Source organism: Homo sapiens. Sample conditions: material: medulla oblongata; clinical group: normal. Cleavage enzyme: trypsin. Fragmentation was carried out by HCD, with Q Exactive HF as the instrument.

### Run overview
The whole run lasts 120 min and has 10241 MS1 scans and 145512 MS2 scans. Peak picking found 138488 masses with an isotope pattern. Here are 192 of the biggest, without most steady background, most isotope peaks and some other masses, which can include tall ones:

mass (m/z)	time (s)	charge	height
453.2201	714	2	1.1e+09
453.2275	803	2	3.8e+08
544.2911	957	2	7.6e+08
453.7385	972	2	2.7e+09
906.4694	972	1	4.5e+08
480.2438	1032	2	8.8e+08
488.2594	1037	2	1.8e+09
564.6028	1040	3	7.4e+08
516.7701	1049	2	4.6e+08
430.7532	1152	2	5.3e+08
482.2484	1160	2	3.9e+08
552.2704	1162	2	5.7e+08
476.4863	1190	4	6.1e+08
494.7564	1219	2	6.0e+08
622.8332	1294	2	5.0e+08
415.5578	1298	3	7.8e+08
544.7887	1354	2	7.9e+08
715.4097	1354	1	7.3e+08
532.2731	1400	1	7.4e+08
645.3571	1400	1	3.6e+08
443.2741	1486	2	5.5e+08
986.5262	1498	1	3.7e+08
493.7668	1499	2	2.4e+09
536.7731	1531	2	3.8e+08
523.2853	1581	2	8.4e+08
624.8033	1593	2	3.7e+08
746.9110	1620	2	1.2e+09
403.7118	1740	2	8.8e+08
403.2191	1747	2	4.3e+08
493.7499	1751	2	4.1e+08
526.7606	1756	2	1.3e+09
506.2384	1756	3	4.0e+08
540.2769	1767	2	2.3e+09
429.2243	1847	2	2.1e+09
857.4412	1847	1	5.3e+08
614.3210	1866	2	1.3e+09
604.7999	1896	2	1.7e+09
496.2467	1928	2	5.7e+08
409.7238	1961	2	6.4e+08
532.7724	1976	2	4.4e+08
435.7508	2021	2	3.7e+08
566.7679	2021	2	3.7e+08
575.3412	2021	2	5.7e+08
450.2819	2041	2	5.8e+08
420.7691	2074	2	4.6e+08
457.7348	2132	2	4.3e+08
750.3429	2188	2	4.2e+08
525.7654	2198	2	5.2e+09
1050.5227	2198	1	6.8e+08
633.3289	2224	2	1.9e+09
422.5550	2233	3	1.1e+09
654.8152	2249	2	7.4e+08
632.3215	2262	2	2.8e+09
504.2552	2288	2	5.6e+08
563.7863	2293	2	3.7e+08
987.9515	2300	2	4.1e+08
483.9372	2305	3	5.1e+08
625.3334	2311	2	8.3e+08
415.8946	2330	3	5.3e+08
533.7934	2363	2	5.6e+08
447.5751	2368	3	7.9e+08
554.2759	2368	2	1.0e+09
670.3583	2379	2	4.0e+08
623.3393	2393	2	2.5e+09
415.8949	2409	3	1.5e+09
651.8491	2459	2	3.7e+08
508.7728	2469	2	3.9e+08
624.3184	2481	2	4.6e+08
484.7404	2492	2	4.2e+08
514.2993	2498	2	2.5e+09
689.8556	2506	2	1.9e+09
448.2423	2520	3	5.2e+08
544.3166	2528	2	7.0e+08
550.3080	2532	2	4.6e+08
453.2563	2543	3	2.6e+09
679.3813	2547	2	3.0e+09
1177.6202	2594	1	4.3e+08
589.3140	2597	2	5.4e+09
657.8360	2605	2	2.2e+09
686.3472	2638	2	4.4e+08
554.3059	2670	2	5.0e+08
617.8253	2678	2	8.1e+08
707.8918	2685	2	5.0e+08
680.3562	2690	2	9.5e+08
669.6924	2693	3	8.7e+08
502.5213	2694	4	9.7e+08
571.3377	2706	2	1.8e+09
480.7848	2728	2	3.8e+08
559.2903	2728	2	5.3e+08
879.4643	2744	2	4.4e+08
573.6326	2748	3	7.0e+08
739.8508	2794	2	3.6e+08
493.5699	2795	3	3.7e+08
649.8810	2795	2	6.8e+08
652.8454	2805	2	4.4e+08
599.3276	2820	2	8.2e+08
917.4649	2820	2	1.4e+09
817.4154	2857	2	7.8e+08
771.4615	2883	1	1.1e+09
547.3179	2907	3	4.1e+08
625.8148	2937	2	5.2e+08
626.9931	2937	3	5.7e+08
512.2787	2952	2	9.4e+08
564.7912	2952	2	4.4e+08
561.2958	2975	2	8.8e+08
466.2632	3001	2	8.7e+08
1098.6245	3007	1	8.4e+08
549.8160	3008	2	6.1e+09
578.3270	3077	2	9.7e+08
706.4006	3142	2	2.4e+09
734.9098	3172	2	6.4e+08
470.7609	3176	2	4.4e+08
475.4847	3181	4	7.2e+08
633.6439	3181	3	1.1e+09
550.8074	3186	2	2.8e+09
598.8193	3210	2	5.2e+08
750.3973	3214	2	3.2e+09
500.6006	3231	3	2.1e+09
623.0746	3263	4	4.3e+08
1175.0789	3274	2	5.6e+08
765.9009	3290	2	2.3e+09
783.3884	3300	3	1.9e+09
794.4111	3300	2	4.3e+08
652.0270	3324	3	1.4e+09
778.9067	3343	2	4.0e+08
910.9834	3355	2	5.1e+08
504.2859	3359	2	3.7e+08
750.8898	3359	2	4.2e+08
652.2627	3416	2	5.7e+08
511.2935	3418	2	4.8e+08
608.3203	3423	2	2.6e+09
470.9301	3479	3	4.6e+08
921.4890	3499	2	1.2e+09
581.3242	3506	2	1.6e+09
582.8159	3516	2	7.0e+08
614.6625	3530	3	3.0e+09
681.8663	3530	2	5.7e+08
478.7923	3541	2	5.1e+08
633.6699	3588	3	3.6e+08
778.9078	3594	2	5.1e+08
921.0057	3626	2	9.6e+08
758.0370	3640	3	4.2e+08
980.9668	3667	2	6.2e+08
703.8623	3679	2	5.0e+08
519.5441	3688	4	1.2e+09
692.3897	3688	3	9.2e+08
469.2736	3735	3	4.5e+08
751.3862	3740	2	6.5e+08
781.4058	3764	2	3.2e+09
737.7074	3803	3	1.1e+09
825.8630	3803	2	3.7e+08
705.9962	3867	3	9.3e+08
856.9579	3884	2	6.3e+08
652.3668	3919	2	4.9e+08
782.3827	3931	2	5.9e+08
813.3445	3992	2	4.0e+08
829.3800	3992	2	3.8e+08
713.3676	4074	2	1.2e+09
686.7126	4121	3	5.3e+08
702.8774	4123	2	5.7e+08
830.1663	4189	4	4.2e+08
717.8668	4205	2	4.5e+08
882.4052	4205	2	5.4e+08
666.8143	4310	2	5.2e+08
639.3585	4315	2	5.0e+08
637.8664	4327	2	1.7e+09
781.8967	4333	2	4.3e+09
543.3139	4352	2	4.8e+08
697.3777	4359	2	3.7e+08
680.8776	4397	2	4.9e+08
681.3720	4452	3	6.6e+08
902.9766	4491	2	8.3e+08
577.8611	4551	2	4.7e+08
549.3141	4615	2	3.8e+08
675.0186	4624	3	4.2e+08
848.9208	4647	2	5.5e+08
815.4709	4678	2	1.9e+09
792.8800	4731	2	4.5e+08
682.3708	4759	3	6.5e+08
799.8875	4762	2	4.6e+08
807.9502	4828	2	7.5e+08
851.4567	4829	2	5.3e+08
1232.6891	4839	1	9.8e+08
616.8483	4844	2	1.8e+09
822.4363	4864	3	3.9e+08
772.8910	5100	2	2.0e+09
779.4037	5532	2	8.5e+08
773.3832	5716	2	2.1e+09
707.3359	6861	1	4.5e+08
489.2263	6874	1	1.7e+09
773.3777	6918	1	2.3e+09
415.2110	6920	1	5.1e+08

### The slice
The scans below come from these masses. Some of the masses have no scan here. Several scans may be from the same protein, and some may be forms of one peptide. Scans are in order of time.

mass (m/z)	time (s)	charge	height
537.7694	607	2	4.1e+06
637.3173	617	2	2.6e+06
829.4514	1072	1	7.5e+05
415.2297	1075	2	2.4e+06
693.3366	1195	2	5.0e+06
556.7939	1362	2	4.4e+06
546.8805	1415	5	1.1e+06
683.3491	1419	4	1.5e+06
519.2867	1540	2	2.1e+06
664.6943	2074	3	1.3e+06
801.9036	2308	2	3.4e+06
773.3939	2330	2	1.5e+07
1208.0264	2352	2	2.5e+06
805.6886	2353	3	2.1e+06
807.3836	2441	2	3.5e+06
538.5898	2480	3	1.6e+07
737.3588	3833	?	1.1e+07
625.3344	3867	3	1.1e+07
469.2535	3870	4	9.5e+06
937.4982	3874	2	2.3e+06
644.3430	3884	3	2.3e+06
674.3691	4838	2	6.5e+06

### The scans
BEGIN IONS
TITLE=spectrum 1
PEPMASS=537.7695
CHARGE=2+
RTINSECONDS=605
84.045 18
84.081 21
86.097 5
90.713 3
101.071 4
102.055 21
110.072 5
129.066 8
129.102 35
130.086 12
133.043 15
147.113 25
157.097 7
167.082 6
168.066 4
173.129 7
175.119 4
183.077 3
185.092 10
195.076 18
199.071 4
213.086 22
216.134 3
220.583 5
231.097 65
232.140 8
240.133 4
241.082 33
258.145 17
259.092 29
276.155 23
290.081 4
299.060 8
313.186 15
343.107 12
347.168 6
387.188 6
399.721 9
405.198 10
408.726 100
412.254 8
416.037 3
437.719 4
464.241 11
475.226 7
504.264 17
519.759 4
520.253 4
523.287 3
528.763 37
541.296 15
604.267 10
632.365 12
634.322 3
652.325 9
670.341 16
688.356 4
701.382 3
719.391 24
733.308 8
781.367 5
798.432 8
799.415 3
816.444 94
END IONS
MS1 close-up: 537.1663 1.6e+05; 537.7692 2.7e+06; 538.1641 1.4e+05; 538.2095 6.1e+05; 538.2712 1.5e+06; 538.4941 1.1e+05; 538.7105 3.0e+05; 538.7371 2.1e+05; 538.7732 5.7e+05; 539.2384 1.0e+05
What each peak is: {"147.113": "y1", "276.155": "y2", "405.198": "y3", "504.264": "y4", "632.365": "y5", "719.391": "y6", "816.444": "y7", "408.726": "y7++", "259.092": "b2", "670.341": "b6", "129.102": "y1-H2O", "130.086": "y1-NH3", "258.145": "y2-H2O", "387.188": "y3-H2O", "701.382": "y6-H2O", "798.432": "y7-H2O", "799.415": "y7-NH3", "399.721": "y7-H2O++", "464.241": "y8-H2O++", "241.082": "b2-H2O", "652.325": "b6-H2O", "781.367": "b7-H2O", "102.055": "a1", "231.097": "a2", "528.763": "prec-H2O++", "157.097": "int(PS-CO)", "167.082": "int(PS-H2O)", "185.092": "int(PS)", "216.134": "int(SK)", "313.186": "int(PSK)", "412.254": "int(PSKV)", "541.296": "int(PSKVE)", "84.045": "Imm-E-H2O", "84.081": "Imm-K-NH3"}
Assignment: EEPSKVEEK, 0.99
Protein: Myristoylated alanine-rich C-kinase substrate (MARCKS, P29966)

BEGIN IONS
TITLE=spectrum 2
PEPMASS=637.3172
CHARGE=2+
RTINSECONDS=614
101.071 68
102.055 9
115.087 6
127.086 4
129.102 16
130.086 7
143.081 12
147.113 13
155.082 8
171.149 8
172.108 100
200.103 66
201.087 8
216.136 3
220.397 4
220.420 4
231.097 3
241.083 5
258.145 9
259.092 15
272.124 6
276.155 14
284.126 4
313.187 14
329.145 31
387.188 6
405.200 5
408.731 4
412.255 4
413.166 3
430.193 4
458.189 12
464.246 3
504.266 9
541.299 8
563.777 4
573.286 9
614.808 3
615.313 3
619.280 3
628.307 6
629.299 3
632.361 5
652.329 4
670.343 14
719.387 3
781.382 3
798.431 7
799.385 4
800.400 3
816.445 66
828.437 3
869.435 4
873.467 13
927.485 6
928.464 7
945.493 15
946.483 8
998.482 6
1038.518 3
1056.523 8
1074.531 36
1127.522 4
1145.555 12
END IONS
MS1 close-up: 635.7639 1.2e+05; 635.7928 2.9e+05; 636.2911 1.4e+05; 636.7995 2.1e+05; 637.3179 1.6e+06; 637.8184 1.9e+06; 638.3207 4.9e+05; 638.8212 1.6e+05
Relative to scan 1, the neutral mass is about 199.10 Da heavier. Recurring here: that scan's y1, y2, y3, y4, y5, y6, y7 and y7++. Shifted by that mass: that scan's b2 to 458.189 (b4 here), b6 to 869.435 (b8 here).
What each peak is: {"147.113": "y1", "276.155": "y2", "405.200": "y3", "504.266": "y4", "632.361": "y5", "719.387": "y6", "816.445": "y7", "408.731": "y7++", "945.493": "y8", "1074.531": "y9", "1145.555": "y10", "573.286": "y10++", "200.103": "b2", "329.145": "b3", "458.189": "b4", "869.435": "b8", "998.482": "b9", "1127.522": "b10", "129.102": "y1-H2O", "130.086": "y1-NH3", "258.145": "y2-H2O", "387.188": "y3-H2O", "798.431": "y7-H2O", "927.485": "y8-H2O", "928.464": "y8-NH3", "464.246": "y8-H2O++", "1056.523": "y9-H2O", "101.071": "a1", "172.108": "a2", "430.193": "a4", "628.307": "prec-H2O++", "201.087": "int(AE)", "216.136": "int(SK)", "231.097": "int(EE-CO)", "241.083": "int(EE-H2O)", "259.092": "int(EE)", "313.187": "int(PSK)", "412.255": "int(PSKV)", "541.299": "int(PSKVE)", "670.343": "int(PSKVEE)", "102.055": "Imm-E"}
Assignment: [Carbamidomethyl]-AAEEPSKVEEK, 0.80
Protein: Myristoylated alanine-rich C-kinase substrate (MARCKS, P29966), if the peptide is right

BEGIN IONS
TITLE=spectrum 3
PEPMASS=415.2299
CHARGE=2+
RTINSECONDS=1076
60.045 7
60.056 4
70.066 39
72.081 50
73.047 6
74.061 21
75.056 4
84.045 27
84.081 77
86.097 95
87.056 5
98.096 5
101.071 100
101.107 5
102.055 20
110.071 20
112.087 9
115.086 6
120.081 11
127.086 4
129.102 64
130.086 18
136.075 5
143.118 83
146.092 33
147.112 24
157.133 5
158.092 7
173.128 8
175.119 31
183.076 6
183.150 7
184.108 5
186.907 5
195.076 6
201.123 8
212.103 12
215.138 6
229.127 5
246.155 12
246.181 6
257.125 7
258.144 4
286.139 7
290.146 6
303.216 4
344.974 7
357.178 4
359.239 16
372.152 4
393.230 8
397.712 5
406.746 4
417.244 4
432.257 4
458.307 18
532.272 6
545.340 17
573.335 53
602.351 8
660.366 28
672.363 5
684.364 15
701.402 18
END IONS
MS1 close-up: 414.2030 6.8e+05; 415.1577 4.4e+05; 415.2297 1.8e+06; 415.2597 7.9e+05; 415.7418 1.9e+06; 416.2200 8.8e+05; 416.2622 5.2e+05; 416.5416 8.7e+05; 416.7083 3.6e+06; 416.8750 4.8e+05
What each peak is: {"175.119": "y1", "246.155": "y2", "359.239": "y3", "458.307": "y4", "573.335": "y5", "701.402": "y6", "257.125": "b2", "372.152": "b3", "158.092": "y1-NH3", "684.364": "y6-NH3", "101.071": "a1", "229.127": "a2", "72.081": "Imm-V", "84.045": "Imm-Q-NH3", "86.097": "Imm-L/I", "112.087": "Imm-R-NH3"}
Assignment: [Carbamidomethyl]-AQDVLAR, 0.90
Protein: Sodium/potassium-transporting ATPase subunit alpha-2 (ATP1A2, P50993)

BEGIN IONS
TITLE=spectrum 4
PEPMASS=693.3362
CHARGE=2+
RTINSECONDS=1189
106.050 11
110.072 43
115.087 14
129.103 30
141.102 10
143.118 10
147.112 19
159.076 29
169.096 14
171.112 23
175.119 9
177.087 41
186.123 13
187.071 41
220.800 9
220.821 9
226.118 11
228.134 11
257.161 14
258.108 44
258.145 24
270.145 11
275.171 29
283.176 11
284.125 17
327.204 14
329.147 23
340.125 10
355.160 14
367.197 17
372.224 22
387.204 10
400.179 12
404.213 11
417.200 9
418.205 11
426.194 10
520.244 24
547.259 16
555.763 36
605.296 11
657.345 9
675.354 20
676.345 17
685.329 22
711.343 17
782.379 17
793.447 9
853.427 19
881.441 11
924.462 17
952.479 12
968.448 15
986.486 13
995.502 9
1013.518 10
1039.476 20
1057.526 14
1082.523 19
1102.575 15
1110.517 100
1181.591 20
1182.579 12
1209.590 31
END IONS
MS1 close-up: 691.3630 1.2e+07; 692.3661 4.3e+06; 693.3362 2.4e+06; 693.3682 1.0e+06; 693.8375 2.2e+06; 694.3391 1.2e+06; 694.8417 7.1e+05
What each peak is: {"106.050": "y1", "177.087": "y2", "986.486": "y10", "1057.526": "y11", "187.071": "b2", "258.108": "b3", "329.147": "b4", "400.179": "b5", "685.329": "b7", "782.379": "b8", "968.448": "b10", "1039.476": "b11", "520.244": "b11++", "1110.517": "b12", "555.763": "b12++", "1209.590": "b13", "605.296": "b13++", "258.145": "y3-H2O", "1181.591": "y13-H2O", "1182.579": "y13-NH3", "159.076": "a2", "1082.523": "a12", "143.118": "int(AV-CO)", "171.112": "int(AV)", "284.125": "int(PGE)", "355.160": "int(PGEA)"}
Assignment: GEAAAERPGEAAVAS, 0.99
Protein: Myristoylated alanine-rich C-kinase substrate (MARCKS, P29966)

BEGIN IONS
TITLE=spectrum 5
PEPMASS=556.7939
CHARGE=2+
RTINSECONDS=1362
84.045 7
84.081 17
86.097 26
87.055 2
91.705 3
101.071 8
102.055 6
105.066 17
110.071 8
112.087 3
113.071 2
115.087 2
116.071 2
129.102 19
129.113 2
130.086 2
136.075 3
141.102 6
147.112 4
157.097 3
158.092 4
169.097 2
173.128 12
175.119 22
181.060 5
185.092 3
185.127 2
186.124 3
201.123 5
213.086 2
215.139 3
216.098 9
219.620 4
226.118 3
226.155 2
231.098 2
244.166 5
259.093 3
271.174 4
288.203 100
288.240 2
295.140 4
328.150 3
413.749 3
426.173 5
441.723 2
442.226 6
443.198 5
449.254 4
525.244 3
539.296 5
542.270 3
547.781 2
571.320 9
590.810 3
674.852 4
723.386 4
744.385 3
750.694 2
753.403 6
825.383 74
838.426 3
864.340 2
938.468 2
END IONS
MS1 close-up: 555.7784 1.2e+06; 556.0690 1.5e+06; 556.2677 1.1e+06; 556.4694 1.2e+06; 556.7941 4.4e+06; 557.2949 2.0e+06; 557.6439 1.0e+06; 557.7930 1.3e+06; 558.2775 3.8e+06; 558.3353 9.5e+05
What each peak is: {"175.119": "y1", "288.203": "y2", "571.320": "y5", "413.749": "y7++", "443.198": "b4", "542.270": "b5", "825.383": "b8", "938.468": "b9", "158.092": "y1-NH3", "271.174": "y2-NH3", "426.173": "b4-NH3", "525.244": "b5-NH3", "87.055": "a1", "141.102": "int(PA-CO)", "169.097": "int(PA)", "86.097": "Imm-L/I", "112.087": "Imm-R-NH3", "129.113": "Imm-R"}
Assignment: [Carbamidomethyl]-GGDRVPADLR, 0.65
Protein: Sodium/potassium-transporting ATPase subunit alpha-2 (ATP1A2, P50993) (or a close relative), if the peptide is right

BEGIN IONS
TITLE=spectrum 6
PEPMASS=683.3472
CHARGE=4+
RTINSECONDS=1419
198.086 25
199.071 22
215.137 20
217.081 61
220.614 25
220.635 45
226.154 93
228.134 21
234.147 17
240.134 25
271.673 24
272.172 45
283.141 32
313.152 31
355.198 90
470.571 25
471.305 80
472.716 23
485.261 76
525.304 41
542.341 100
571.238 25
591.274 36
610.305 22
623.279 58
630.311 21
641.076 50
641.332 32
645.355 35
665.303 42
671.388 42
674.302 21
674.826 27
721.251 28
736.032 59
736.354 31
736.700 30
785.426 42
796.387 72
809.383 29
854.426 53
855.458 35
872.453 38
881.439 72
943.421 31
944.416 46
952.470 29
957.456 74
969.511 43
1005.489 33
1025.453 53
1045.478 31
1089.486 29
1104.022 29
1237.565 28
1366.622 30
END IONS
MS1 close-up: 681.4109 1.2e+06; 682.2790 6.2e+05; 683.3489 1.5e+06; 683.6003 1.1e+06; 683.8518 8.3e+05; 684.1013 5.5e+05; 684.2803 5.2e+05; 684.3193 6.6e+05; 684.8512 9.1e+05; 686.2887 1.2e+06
What each peak is: {"272.172": "y2", "471.305": "y4", "542.341": "y5", "271.673": "y5++", "671.388": "y6", "785.426": "y7", "872.453": "y8", "969.511": "y9", "485.261": "y9++", "1005.489": "y18++", "736.032": "y20+++", "525.304": "b5", "881.439": "b16++", "355.198": "int(PKE)"}
Assignment: VAPKEPVEETDRPSPEPSNEAAKPR, 0.90
Protein: Opioid growth factor receptor-like protein 1 (OGFRL1, Q5TC84)

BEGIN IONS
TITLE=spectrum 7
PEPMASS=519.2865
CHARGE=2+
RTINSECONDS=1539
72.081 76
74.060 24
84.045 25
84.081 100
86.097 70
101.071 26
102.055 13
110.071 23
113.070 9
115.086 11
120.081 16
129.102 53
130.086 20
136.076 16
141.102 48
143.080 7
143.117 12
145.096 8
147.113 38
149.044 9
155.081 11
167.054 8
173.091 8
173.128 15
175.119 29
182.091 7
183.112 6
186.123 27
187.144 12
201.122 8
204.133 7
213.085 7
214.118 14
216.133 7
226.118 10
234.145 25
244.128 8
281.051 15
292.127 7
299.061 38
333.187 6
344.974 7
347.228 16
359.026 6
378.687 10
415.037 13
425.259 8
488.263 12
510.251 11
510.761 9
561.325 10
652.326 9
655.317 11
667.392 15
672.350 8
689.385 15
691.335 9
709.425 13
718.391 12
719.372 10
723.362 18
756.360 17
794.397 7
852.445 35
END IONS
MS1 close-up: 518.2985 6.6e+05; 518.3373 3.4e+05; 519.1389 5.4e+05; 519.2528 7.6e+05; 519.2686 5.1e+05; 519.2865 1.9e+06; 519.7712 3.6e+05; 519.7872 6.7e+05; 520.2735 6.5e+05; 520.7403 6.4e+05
What each peak is: {"147.113": "y1", "234.145": "y2", "347.228": "y3", "561.325": "y5", "689.385": "y6", "852.445": "y7", "186.123": "b1", "691.335": "b5", "129.102": "y1-H2O", "130.086": "y1-NH3", "216.133": "y2-H2O", "672.350": "y6-NH3", "72.081": "Imm-V", "84.045": "Imm-Q-NH3", "84.081": "Imm-K-NH3", "86.097": "Imm-L/I", "101.071": "Imm-Q", "136.076": "Imm-Y"}
Assignment: [Carbamidomethyl]-KYQVDLSK, 0.80 or K[Carbamidomethyl]YQVDLSK, 0.10
Protein: Sodium/potassium-transporting ATPase subunit alpha-2 (ATP1A2, P50993)

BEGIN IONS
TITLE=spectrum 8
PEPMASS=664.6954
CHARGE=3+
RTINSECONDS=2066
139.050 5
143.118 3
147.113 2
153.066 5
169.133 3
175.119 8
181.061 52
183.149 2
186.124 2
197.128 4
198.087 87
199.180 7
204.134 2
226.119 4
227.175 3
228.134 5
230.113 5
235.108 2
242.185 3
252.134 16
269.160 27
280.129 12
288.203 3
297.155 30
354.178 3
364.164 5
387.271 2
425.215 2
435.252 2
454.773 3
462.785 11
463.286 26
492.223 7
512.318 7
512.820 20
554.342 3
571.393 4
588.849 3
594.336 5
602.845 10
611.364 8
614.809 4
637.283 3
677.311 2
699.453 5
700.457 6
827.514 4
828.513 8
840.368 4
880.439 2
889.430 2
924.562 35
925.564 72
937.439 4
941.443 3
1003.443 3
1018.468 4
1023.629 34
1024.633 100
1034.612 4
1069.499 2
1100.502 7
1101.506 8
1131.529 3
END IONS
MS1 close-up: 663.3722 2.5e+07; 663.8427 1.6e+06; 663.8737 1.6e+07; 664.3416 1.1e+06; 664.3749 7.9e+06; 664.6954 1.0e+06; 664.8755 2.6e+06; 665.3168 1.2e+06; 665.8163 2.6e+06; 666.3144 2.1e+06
What each peak is: {"175.119": "y1", "288.203": "y2", "387.271": "y3", "571.393": "y5", "699.453": "y6", "827.514": "y7", "924.562": "y8", "462.785": "y8++", "1023.629": "y9", "512.318": "y9++", "463.286": "y8++ isotope", "512.820": "y9++ isotope", "700.457": "y6 isotope", "828.513": "y7 isotope", "925.564": "y8 isotope", "1024.633": "y9 isotope"}
Assignment: IMDSFKNMVPQQALVIR at M+2, 0.98
Protein: Sodium/potassium-transporting ATPase subunit alpha-2 (ATP1A2, P50993)

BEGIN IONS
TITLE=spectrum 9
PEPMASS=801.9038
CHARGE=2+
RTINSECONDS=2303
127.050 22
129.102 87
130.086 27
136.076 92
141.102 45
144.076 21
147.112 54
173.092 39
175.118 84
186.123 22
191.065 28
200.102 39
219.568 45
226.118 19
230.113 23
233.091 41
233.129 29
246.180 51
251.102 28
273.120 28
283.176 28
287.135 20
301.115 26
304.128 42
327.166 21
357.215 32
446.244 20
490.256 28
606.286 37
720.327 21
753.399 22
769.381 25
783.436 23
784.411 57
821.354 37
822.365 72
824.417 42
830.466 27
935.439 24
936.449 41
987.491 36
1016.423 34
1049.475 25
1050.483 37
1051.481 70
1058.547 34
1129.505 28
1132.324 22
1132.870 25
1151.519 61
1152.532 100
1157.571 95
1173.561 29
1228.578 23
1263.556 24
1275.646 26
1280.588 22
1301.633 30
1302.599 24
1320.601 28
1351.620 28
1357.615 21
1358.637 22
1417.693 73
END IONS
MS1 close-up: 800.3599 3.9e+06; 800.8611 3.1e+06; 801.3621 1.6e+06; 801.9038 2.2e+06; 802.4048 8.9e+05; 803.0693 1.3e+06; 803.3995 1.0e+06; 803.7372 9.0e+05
What each peak is: {"147.112": "y1", "246.180": "y2", "830.466": "y7", "1157.571": "y10", "1417.693": "y12", "283.176": "b2", "446.244": "b3", "1016.423": "b8", "1129.505": "b9", "1228.578": "b10", "1357.615": "b11", "129.102": "y1-H2O", "130.086": "y1-NH3", "357.215": "y3-H2O", "1302.599": "y11-H2O", "606.286": "b10-NH3++", "720.327": "b12-NH3++", "136.076": "Imm-Y"}
Assignment: K[Carbamidomethyl]PYPDDENLVEVK, 0.80 or [Carbamidomethyl]-KPYPDDENLVEVK, 0.10
Protein: Puromycin-sensitive aminopeptidase (NPEPPS, P55786) (or a close relative)

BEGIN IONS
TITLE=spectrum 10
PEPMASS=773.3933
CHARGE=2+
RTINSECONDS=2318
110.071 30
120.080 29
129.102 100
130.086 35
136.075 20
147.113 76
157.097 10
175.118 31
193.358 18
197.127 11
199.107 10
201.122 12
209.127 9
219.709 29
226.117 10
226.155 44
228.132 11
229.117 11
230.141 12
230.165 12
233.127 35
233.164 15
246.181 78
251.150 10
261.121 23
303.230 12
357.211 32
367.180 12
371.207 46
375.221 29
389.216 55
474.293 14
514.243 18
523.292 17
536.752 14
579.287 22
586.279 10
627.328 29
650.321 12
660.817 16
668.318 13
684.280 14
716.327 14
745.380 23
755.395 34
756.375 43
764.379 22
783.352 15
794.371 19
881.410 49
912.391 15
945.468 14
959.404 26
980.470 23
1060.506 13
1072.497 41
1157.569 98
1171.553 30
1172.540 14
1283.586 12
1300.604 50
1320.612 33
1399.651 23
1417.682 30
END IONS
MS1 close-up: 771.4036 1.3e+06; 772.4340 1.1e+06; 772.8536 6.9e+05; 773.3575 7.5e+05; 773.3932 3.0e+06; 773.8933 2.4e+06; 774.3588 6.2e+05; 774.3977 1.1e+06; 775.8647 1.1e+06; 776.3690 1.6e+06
What each peak is: {"147.113": "y1", "246.181": "y2", "375.221": "y3", "474.293": "y4", "1060.506": "y9", "1157.569": "y10", "579.287": "y10++", "1320.612": "y11", "660.817": "y11++", "1417.682": "y12", "226.155": "b2", "389.216": "b3", "716.327": "b6", "959.404": "b8", "1072.497": "b9", "536.752": "b9++", "1171.553": "b10", "586.279": "b10++", "1300.604": "b11", "1399.651": "b12", "129.102": "y1-H2O", "130.086": "y1-NH3", "357.211": "y3-H2O", "209.127": "b2-NH3", "371.207": "b3-H2O", "1283.586": "b11-NH3", "764.379": "prec-H2O++", "201.122": "int(VE-CO)", "228.132": "int(NL)", "229.117": "int(VE)", "233.127": "int(PY-CO)", "261.121": "int(PY)", "684.280": "int(PDDENL)", "136.075": "Imm-Y"}
Assignment: KPYPDDENLVEVK, 0.99
Protein: Puromycin-sensitive aminopeptidase (NPEPPS, P55786) (or a close relative)

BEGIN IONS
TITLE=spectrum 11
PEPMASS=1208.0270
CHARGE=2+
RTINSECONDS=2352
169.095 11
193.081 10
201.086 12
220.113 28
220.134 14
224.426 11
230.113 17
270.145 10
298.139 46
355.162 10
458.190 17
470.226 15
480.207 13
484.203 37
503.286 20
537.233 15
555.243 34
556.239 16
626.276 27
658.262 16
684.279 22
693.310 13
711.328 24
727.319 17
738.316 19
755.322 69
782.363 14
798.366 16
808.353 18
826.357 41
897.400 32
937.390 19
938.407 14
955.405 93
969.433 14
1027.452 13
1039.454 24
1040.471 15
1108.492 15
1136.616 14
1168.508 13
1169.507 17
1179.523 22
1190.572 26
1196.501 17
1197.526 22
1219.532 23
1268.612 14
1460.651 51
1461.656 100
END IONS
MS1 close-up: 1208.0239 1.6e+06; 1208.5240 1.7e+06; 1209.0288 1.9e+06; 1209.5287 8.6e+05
What each peak is: {"193.081": "y2", "693.310": "y8", "1219.532": "y14", "1460.651": "y17", "201.086": "b2", "298.139": "b3", "555.243": "b6", "684.279": "b7", "755.322": "b8", "826.357": "b9", "955.405": "b10", "1196.501": "b13", "480.207": "b5-H2O", "537.233": "b6-H2O", "808.353": "b9-H2O", "937.390": "b10-H2O", "270.145": "a3", "798.366": "a9", "1168.508": "a13", "169.095": "int(AP)", "230.113": "int(AAS)", "355.162": "int(PAEG)", "470.226": "int(PTAAE)", "484.203": "int(PAEGE)", "1169.507": "a13 isotope"}
Assignment: EAPAEGEAAEPGSPTAAEGEAASAASS, 0.90
Protein: Myristoylated alanine-rich C-kinase substrate (MARCKS, P29966)

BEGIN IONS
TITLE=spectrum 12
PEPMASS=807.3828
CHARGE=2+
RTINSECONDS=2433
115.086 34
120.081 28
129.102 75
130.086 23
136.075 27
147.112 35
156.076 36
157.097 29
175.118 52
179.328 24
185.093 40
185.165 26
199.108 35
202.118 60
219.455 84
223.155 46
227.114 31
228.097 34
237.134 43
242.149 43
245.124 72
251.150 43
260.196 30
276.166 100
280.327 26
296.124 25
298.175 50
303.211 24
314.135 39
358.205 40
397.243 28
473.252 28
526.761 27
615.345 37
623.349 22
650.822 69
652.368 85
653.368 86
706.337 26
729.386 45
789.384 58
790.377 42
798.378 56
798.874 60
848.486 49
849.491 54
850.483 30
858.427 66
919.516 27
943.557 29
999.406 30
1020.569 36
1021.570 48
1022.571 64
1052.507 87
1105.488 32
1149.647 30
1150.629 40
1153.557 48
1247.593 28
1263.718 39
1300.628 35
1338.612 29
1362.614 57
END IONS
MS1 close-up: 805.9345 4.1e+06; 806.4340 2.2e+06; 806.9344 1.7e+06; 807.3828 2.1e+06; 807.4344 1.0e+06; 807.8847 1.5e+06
What each peak is: {"175.118": "y1", "276.166": "y2", "615.345": "y5", "729.386": "y6", "858.427": "y7", "1052.507": "y8", "526.761": "y8++", "1153.557": "y9", "1300.628": "y10", "650.822": "y10++", "185.093": "b2", "314.135": "b3", "999.406": "b8", "1338.612": "b11", "706.337": "y11-H2O++", "296.124": "b3-H2O", "157.097": "a2", "798.378": "prec-H2O++", "798.874": "prec-NH3++", "120.081": "Imm-F"}
Assignment: SPEFTH[Carbamidomethyl]ENPLETR, 0.75
Protein: Sodium/potassium-transporting ATPase subunit alpha-2 (ATP1A2, P50993), if the peptide is right

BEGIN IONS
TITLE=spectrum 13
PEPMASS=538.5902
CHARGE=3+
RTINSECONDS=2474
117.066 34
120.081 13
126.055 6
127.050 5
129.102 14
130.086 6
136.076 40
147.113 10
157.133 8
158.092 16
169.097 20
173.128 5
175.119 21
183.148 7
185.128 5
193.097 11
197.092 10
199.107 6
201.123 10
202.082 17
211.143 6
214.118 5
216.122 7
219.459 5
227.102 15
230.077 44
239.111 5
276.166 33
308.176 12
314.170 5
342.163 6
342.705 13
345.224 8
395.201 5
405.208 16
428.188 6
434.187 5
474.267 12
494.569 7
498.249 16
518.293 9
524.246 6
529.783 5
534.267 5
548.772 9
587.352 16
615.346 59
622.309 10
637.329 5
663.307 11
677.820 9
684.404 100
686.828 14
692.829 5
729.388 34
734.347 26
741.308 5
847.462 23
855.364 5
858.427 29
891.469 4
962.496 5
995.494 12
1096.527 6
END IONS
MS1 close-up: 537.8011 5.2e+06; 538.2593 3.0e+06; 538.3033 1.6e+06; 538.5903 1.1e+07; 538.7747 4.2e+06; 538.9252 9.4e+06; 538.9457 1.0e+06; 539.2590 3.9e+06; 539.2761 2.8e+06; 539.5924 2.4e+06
What each peak is: {"175.119": "y1", "276.166": "y2", "405.208": "y3", "518.293": "y4", "615.346": "y5", "308.176": "y5++", "729.388": "y6", "858.427": "y7", "995.494": "y8", "498.249": "y8++", "1096.527": "y9", "548.772": "y9++", "622.309": "y10++", "686.828": "y11++", "158.092": "y1-NH3", "677.820": "y11-H2O++", "434.187": "b7-H2O++", "117.066": "a1", "214.118": "a2", "120.081": "Imm-F"}
Assignment: [Carbamidomethyl]-SPEFTHENPLETR, 0.70
Protein: Sodium/potassium-transporting ATPase subunit alpha-2 (ATP1A2, P50993), if the peptide is right

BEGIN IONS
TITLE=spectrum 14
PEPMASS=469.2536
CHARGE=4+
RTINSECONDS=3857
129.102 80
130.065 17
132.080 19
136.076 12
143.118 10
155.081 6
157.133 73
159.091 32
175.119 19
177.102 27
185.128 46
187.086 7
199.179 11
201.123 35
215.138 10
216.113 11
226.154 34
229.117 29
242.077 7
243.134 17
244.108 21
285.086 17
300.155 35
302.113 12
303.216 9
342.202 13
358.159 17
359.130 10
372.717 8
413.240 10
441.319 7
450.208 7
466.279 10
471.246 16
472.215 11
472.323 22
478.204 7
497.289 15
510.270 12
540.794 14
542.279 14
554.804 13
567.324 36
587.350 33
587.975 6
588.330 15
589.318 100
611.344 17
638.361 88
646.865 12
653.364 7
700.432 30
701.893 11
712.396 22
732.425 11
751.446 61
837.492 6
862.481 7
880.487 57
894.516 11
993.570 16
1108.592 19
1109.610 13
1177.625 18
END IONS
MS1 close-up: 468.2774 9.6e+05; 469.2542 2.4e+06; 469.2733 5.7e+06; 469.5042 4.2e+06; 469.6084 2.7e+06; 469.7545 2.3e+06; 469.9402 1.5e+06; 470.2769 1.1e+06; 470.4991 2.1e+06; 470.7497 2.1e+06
What each peak is: {"175.119": "y1", "472.323": "y4", "587.350": "y5", "700.432": "y6", "837.492": "y7", "894.516": "y8", "540.794": "y10++", "1177.625": "y11", "589.318": "y11++", "653.364": "y12++", "701.893": "y13++", "472.215": "b4", "342.202": "y6-NH3++", "143.118": "a2", "300.155": "int(LDA)", "478.204": "int(PGEGH)", "159.091": "Imm-W"}
Assignment: LGWDPKPGEGHLDALLR, 0.99
Protein: Puromycin-sensitive aminopeptidase (NPEPPS, P55786)
Probable co-eluting peptide: LALDIEIATYRK, 3+, precursor 469.27. Ions: b2 185.128, b4 413.240, y3 466.279, y4 567.324, y5 638.361, y6 751.446, y7 880.487, y8 993.570, y9 1108.592

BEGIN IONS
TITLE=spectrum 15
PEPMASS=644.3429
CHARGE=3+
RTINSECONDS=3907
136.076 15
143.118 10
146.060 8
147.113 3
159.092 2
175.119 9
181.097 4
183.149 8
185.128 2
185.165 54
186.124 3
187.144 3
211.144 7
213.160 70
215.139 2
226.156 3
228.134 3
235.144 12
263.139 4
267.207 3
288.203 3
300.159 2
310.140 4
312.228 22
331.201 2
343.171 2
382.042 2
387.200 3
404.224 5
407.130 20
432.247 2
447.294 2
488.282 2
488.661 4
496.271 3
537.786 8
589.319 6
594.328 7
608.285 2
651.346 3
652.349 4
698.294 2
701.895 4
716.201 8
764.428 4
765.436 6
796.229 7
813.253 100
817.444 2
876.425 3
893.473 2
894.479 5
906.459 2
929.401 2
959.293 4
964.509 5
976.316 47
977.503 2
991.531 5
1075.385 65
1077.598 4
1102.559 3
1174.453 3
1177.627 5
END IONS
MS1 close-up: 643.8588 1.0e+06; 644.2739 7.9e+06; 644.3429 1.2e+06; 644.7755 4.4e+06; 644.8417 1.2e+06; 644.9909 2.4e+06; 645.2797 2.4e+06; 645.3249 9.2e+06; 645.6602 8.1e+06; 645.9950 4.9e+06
What each peak is: {"175.119": "y1", "288.203": "y2", "1177.627": "y11", "589.319": "y11++", "701.895": "y13++", "228.134": "b2", "608.285": "b5-H2O", "143.118": "a1", "159.092": "Imm-W"}
Assignment: [Carbamidomethyl]-LGWDPKPGEGHLDALLR, 0.35
Protein: Puromycin-sensitive aminopeptidase (NPEPPS, P55786), if the peptide is right

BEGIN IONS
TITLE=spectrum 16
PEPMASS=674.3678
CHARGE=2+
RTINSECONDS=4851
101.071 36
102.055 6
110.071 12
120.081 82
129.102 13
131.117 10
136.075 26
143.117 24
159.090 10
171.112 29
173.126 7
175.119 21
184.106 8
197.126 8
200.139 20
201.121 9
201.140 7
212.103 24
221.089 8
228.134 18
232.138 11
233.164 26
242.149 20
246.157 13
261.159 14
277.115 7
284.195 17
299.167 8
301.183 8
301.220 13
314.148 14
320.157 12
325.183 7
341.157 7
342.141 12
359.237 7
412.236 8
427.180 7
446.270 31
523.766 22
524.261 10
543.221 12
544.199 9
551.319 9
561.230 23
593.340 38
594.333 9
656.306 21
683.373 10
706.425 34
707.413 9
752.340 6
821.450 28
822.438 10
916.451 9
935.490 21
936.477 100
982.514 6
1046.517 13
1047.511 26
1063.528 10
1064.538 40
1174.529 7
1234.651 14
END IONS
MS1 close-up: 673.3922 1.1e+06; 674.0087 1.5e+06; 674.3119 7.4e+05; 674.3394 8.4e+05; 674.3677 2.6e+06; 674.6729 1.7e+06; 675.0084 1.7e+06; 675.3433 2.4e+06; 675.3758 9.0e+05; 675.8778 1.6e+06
What each peak is: {"175.119": "y1", "246.157": "y2", "359.237": "y3", "446.270": "y4", "593.340": "y5", "706.425": "y6", "821.450": "y7", "936.477": "y8", "1064.538": "y9", "1234.651": "y11", "171.112": "b2", "284.195": "b3", "1046.517": "y9-H2O", "1047.511": "y9-NH3", "523.766": "y9-H2O++", "524.261": "y9-NH3++", "143.117": "a2", "201.121": "int(SL)", "233.164": "int(LF-CO)", "242.149": "int(LQ)", "261.159": "int(LF)", "101.071": "Imm-Q", "120.081": "Imm-F"}
Assignment: LGLQN[Deamidated]DLFSLAR, 0.95 or LGLQ[Deamidated]NDLFSLAR, 0.05
Protein: Puromycin-sensitive aminopeptidase (NPEPPS, P55786)

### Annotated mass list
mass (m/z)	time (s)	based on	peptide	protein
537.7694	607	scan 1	EEPSKVEEK	MARCKS
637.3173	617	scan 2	[Carbamidomethyl]-AAEEPSKVEEK (uncertain)	MARCKS, if the peptide is right
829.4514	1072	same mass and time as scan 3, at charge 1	[Carbamidomethyl]-AQDVLAR	ATP1A2
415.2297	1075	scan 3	[Carbamidomethyl]-AQDVLAR	ATP1A2
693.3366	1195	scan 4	GEAAAERPGEAAVAS	MARCKS
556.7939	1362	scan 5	[Carbamidomethyl]-GGDRVPADLR (uncertain)	ATP1A2 (or a close relative), if the peptide is right
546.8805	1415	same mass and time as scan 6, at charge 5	VAPKEPVEETDRPSPEPSNEAAKPR	OGFRL1
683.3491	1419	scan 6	VAPKEPVEETDRPSPEPSNEAAKPR	OGFRL1
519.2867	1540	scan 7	[Carbamidomethyl]-KYQVDLSK (site uncertain)	ATP1A2
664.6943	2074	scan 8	IMDSFKNMVPQQALVIR at M+2	ATP1A2
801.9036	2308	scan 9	K[Carbamidomethyl]PYPDDENLVEVK (site uncertain)	NPEPPS (or a close relative)
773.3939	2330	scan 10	KPYPDDENLVEVK	NPEPPS (or a close relative)
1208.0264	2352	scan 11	EAPAEGEAAEPGSPTAAEGEAASAASS	MARCKS
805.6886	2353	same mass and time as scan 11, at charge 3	EAPAEGEAAEPGSPTAAEGEAASAASS	MARCKS
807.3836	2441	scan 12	SPEFTH[Carbamidomethyl]ENPLETR (uncertain)	ATP1A2, if the peptide is right
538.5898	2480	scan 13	[Carbamidomethyl]-SPEFTHENPLETR (uncertain)	ATP1A2, if the peptide is right
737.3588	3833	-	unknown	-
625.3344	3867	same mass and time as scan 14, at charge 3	LGWDPKPGEGHLDALLR	NPEPPS
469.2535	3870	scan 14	LGWDPKPGEGHLDALLR	NPEPPS
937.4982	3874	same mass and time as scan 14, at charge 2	LGWDPKPGEGHLDALLR	NPEPPS
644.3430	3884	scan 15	[Carbamidomethyl]-LGWDPKPGEGHLDALLR (only a guess)	NPEPPS, if the peptide is right
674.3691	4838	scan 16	LGLQN[Deamidated]DLFSLAR (site uncertain)	NPEPPS

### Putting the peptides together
- Scans 1, 4 and 11: 3 peptides of Myristoylated alanine-rich C-kinase substrate (MARCKS, P29966). These scans cover residues 12-26, 106-132 and 259-267 of its 332 residues. Scan 2 may belong here too.
- Scans 3, 7 and 8: 3 peptides of Sodium/potassium-transporting ATPase subunit alpha-2 (ATP1A2, P50993). These scans cover residues 52-59, 66-72 and 155-171 of its 1020 residues. Scans 5, 12 and 13 may belong here too.
- Scans 9, 10, 14 and 16: 3 peptides of Puromycin-sensitive aminopeptidase (NPEPPS, P55786). These scans cover residues 222-234, 616-627 and 690-706 of its 919 residues. 1 of the peptides could also come from a close relative. Scan 15 may belong here too.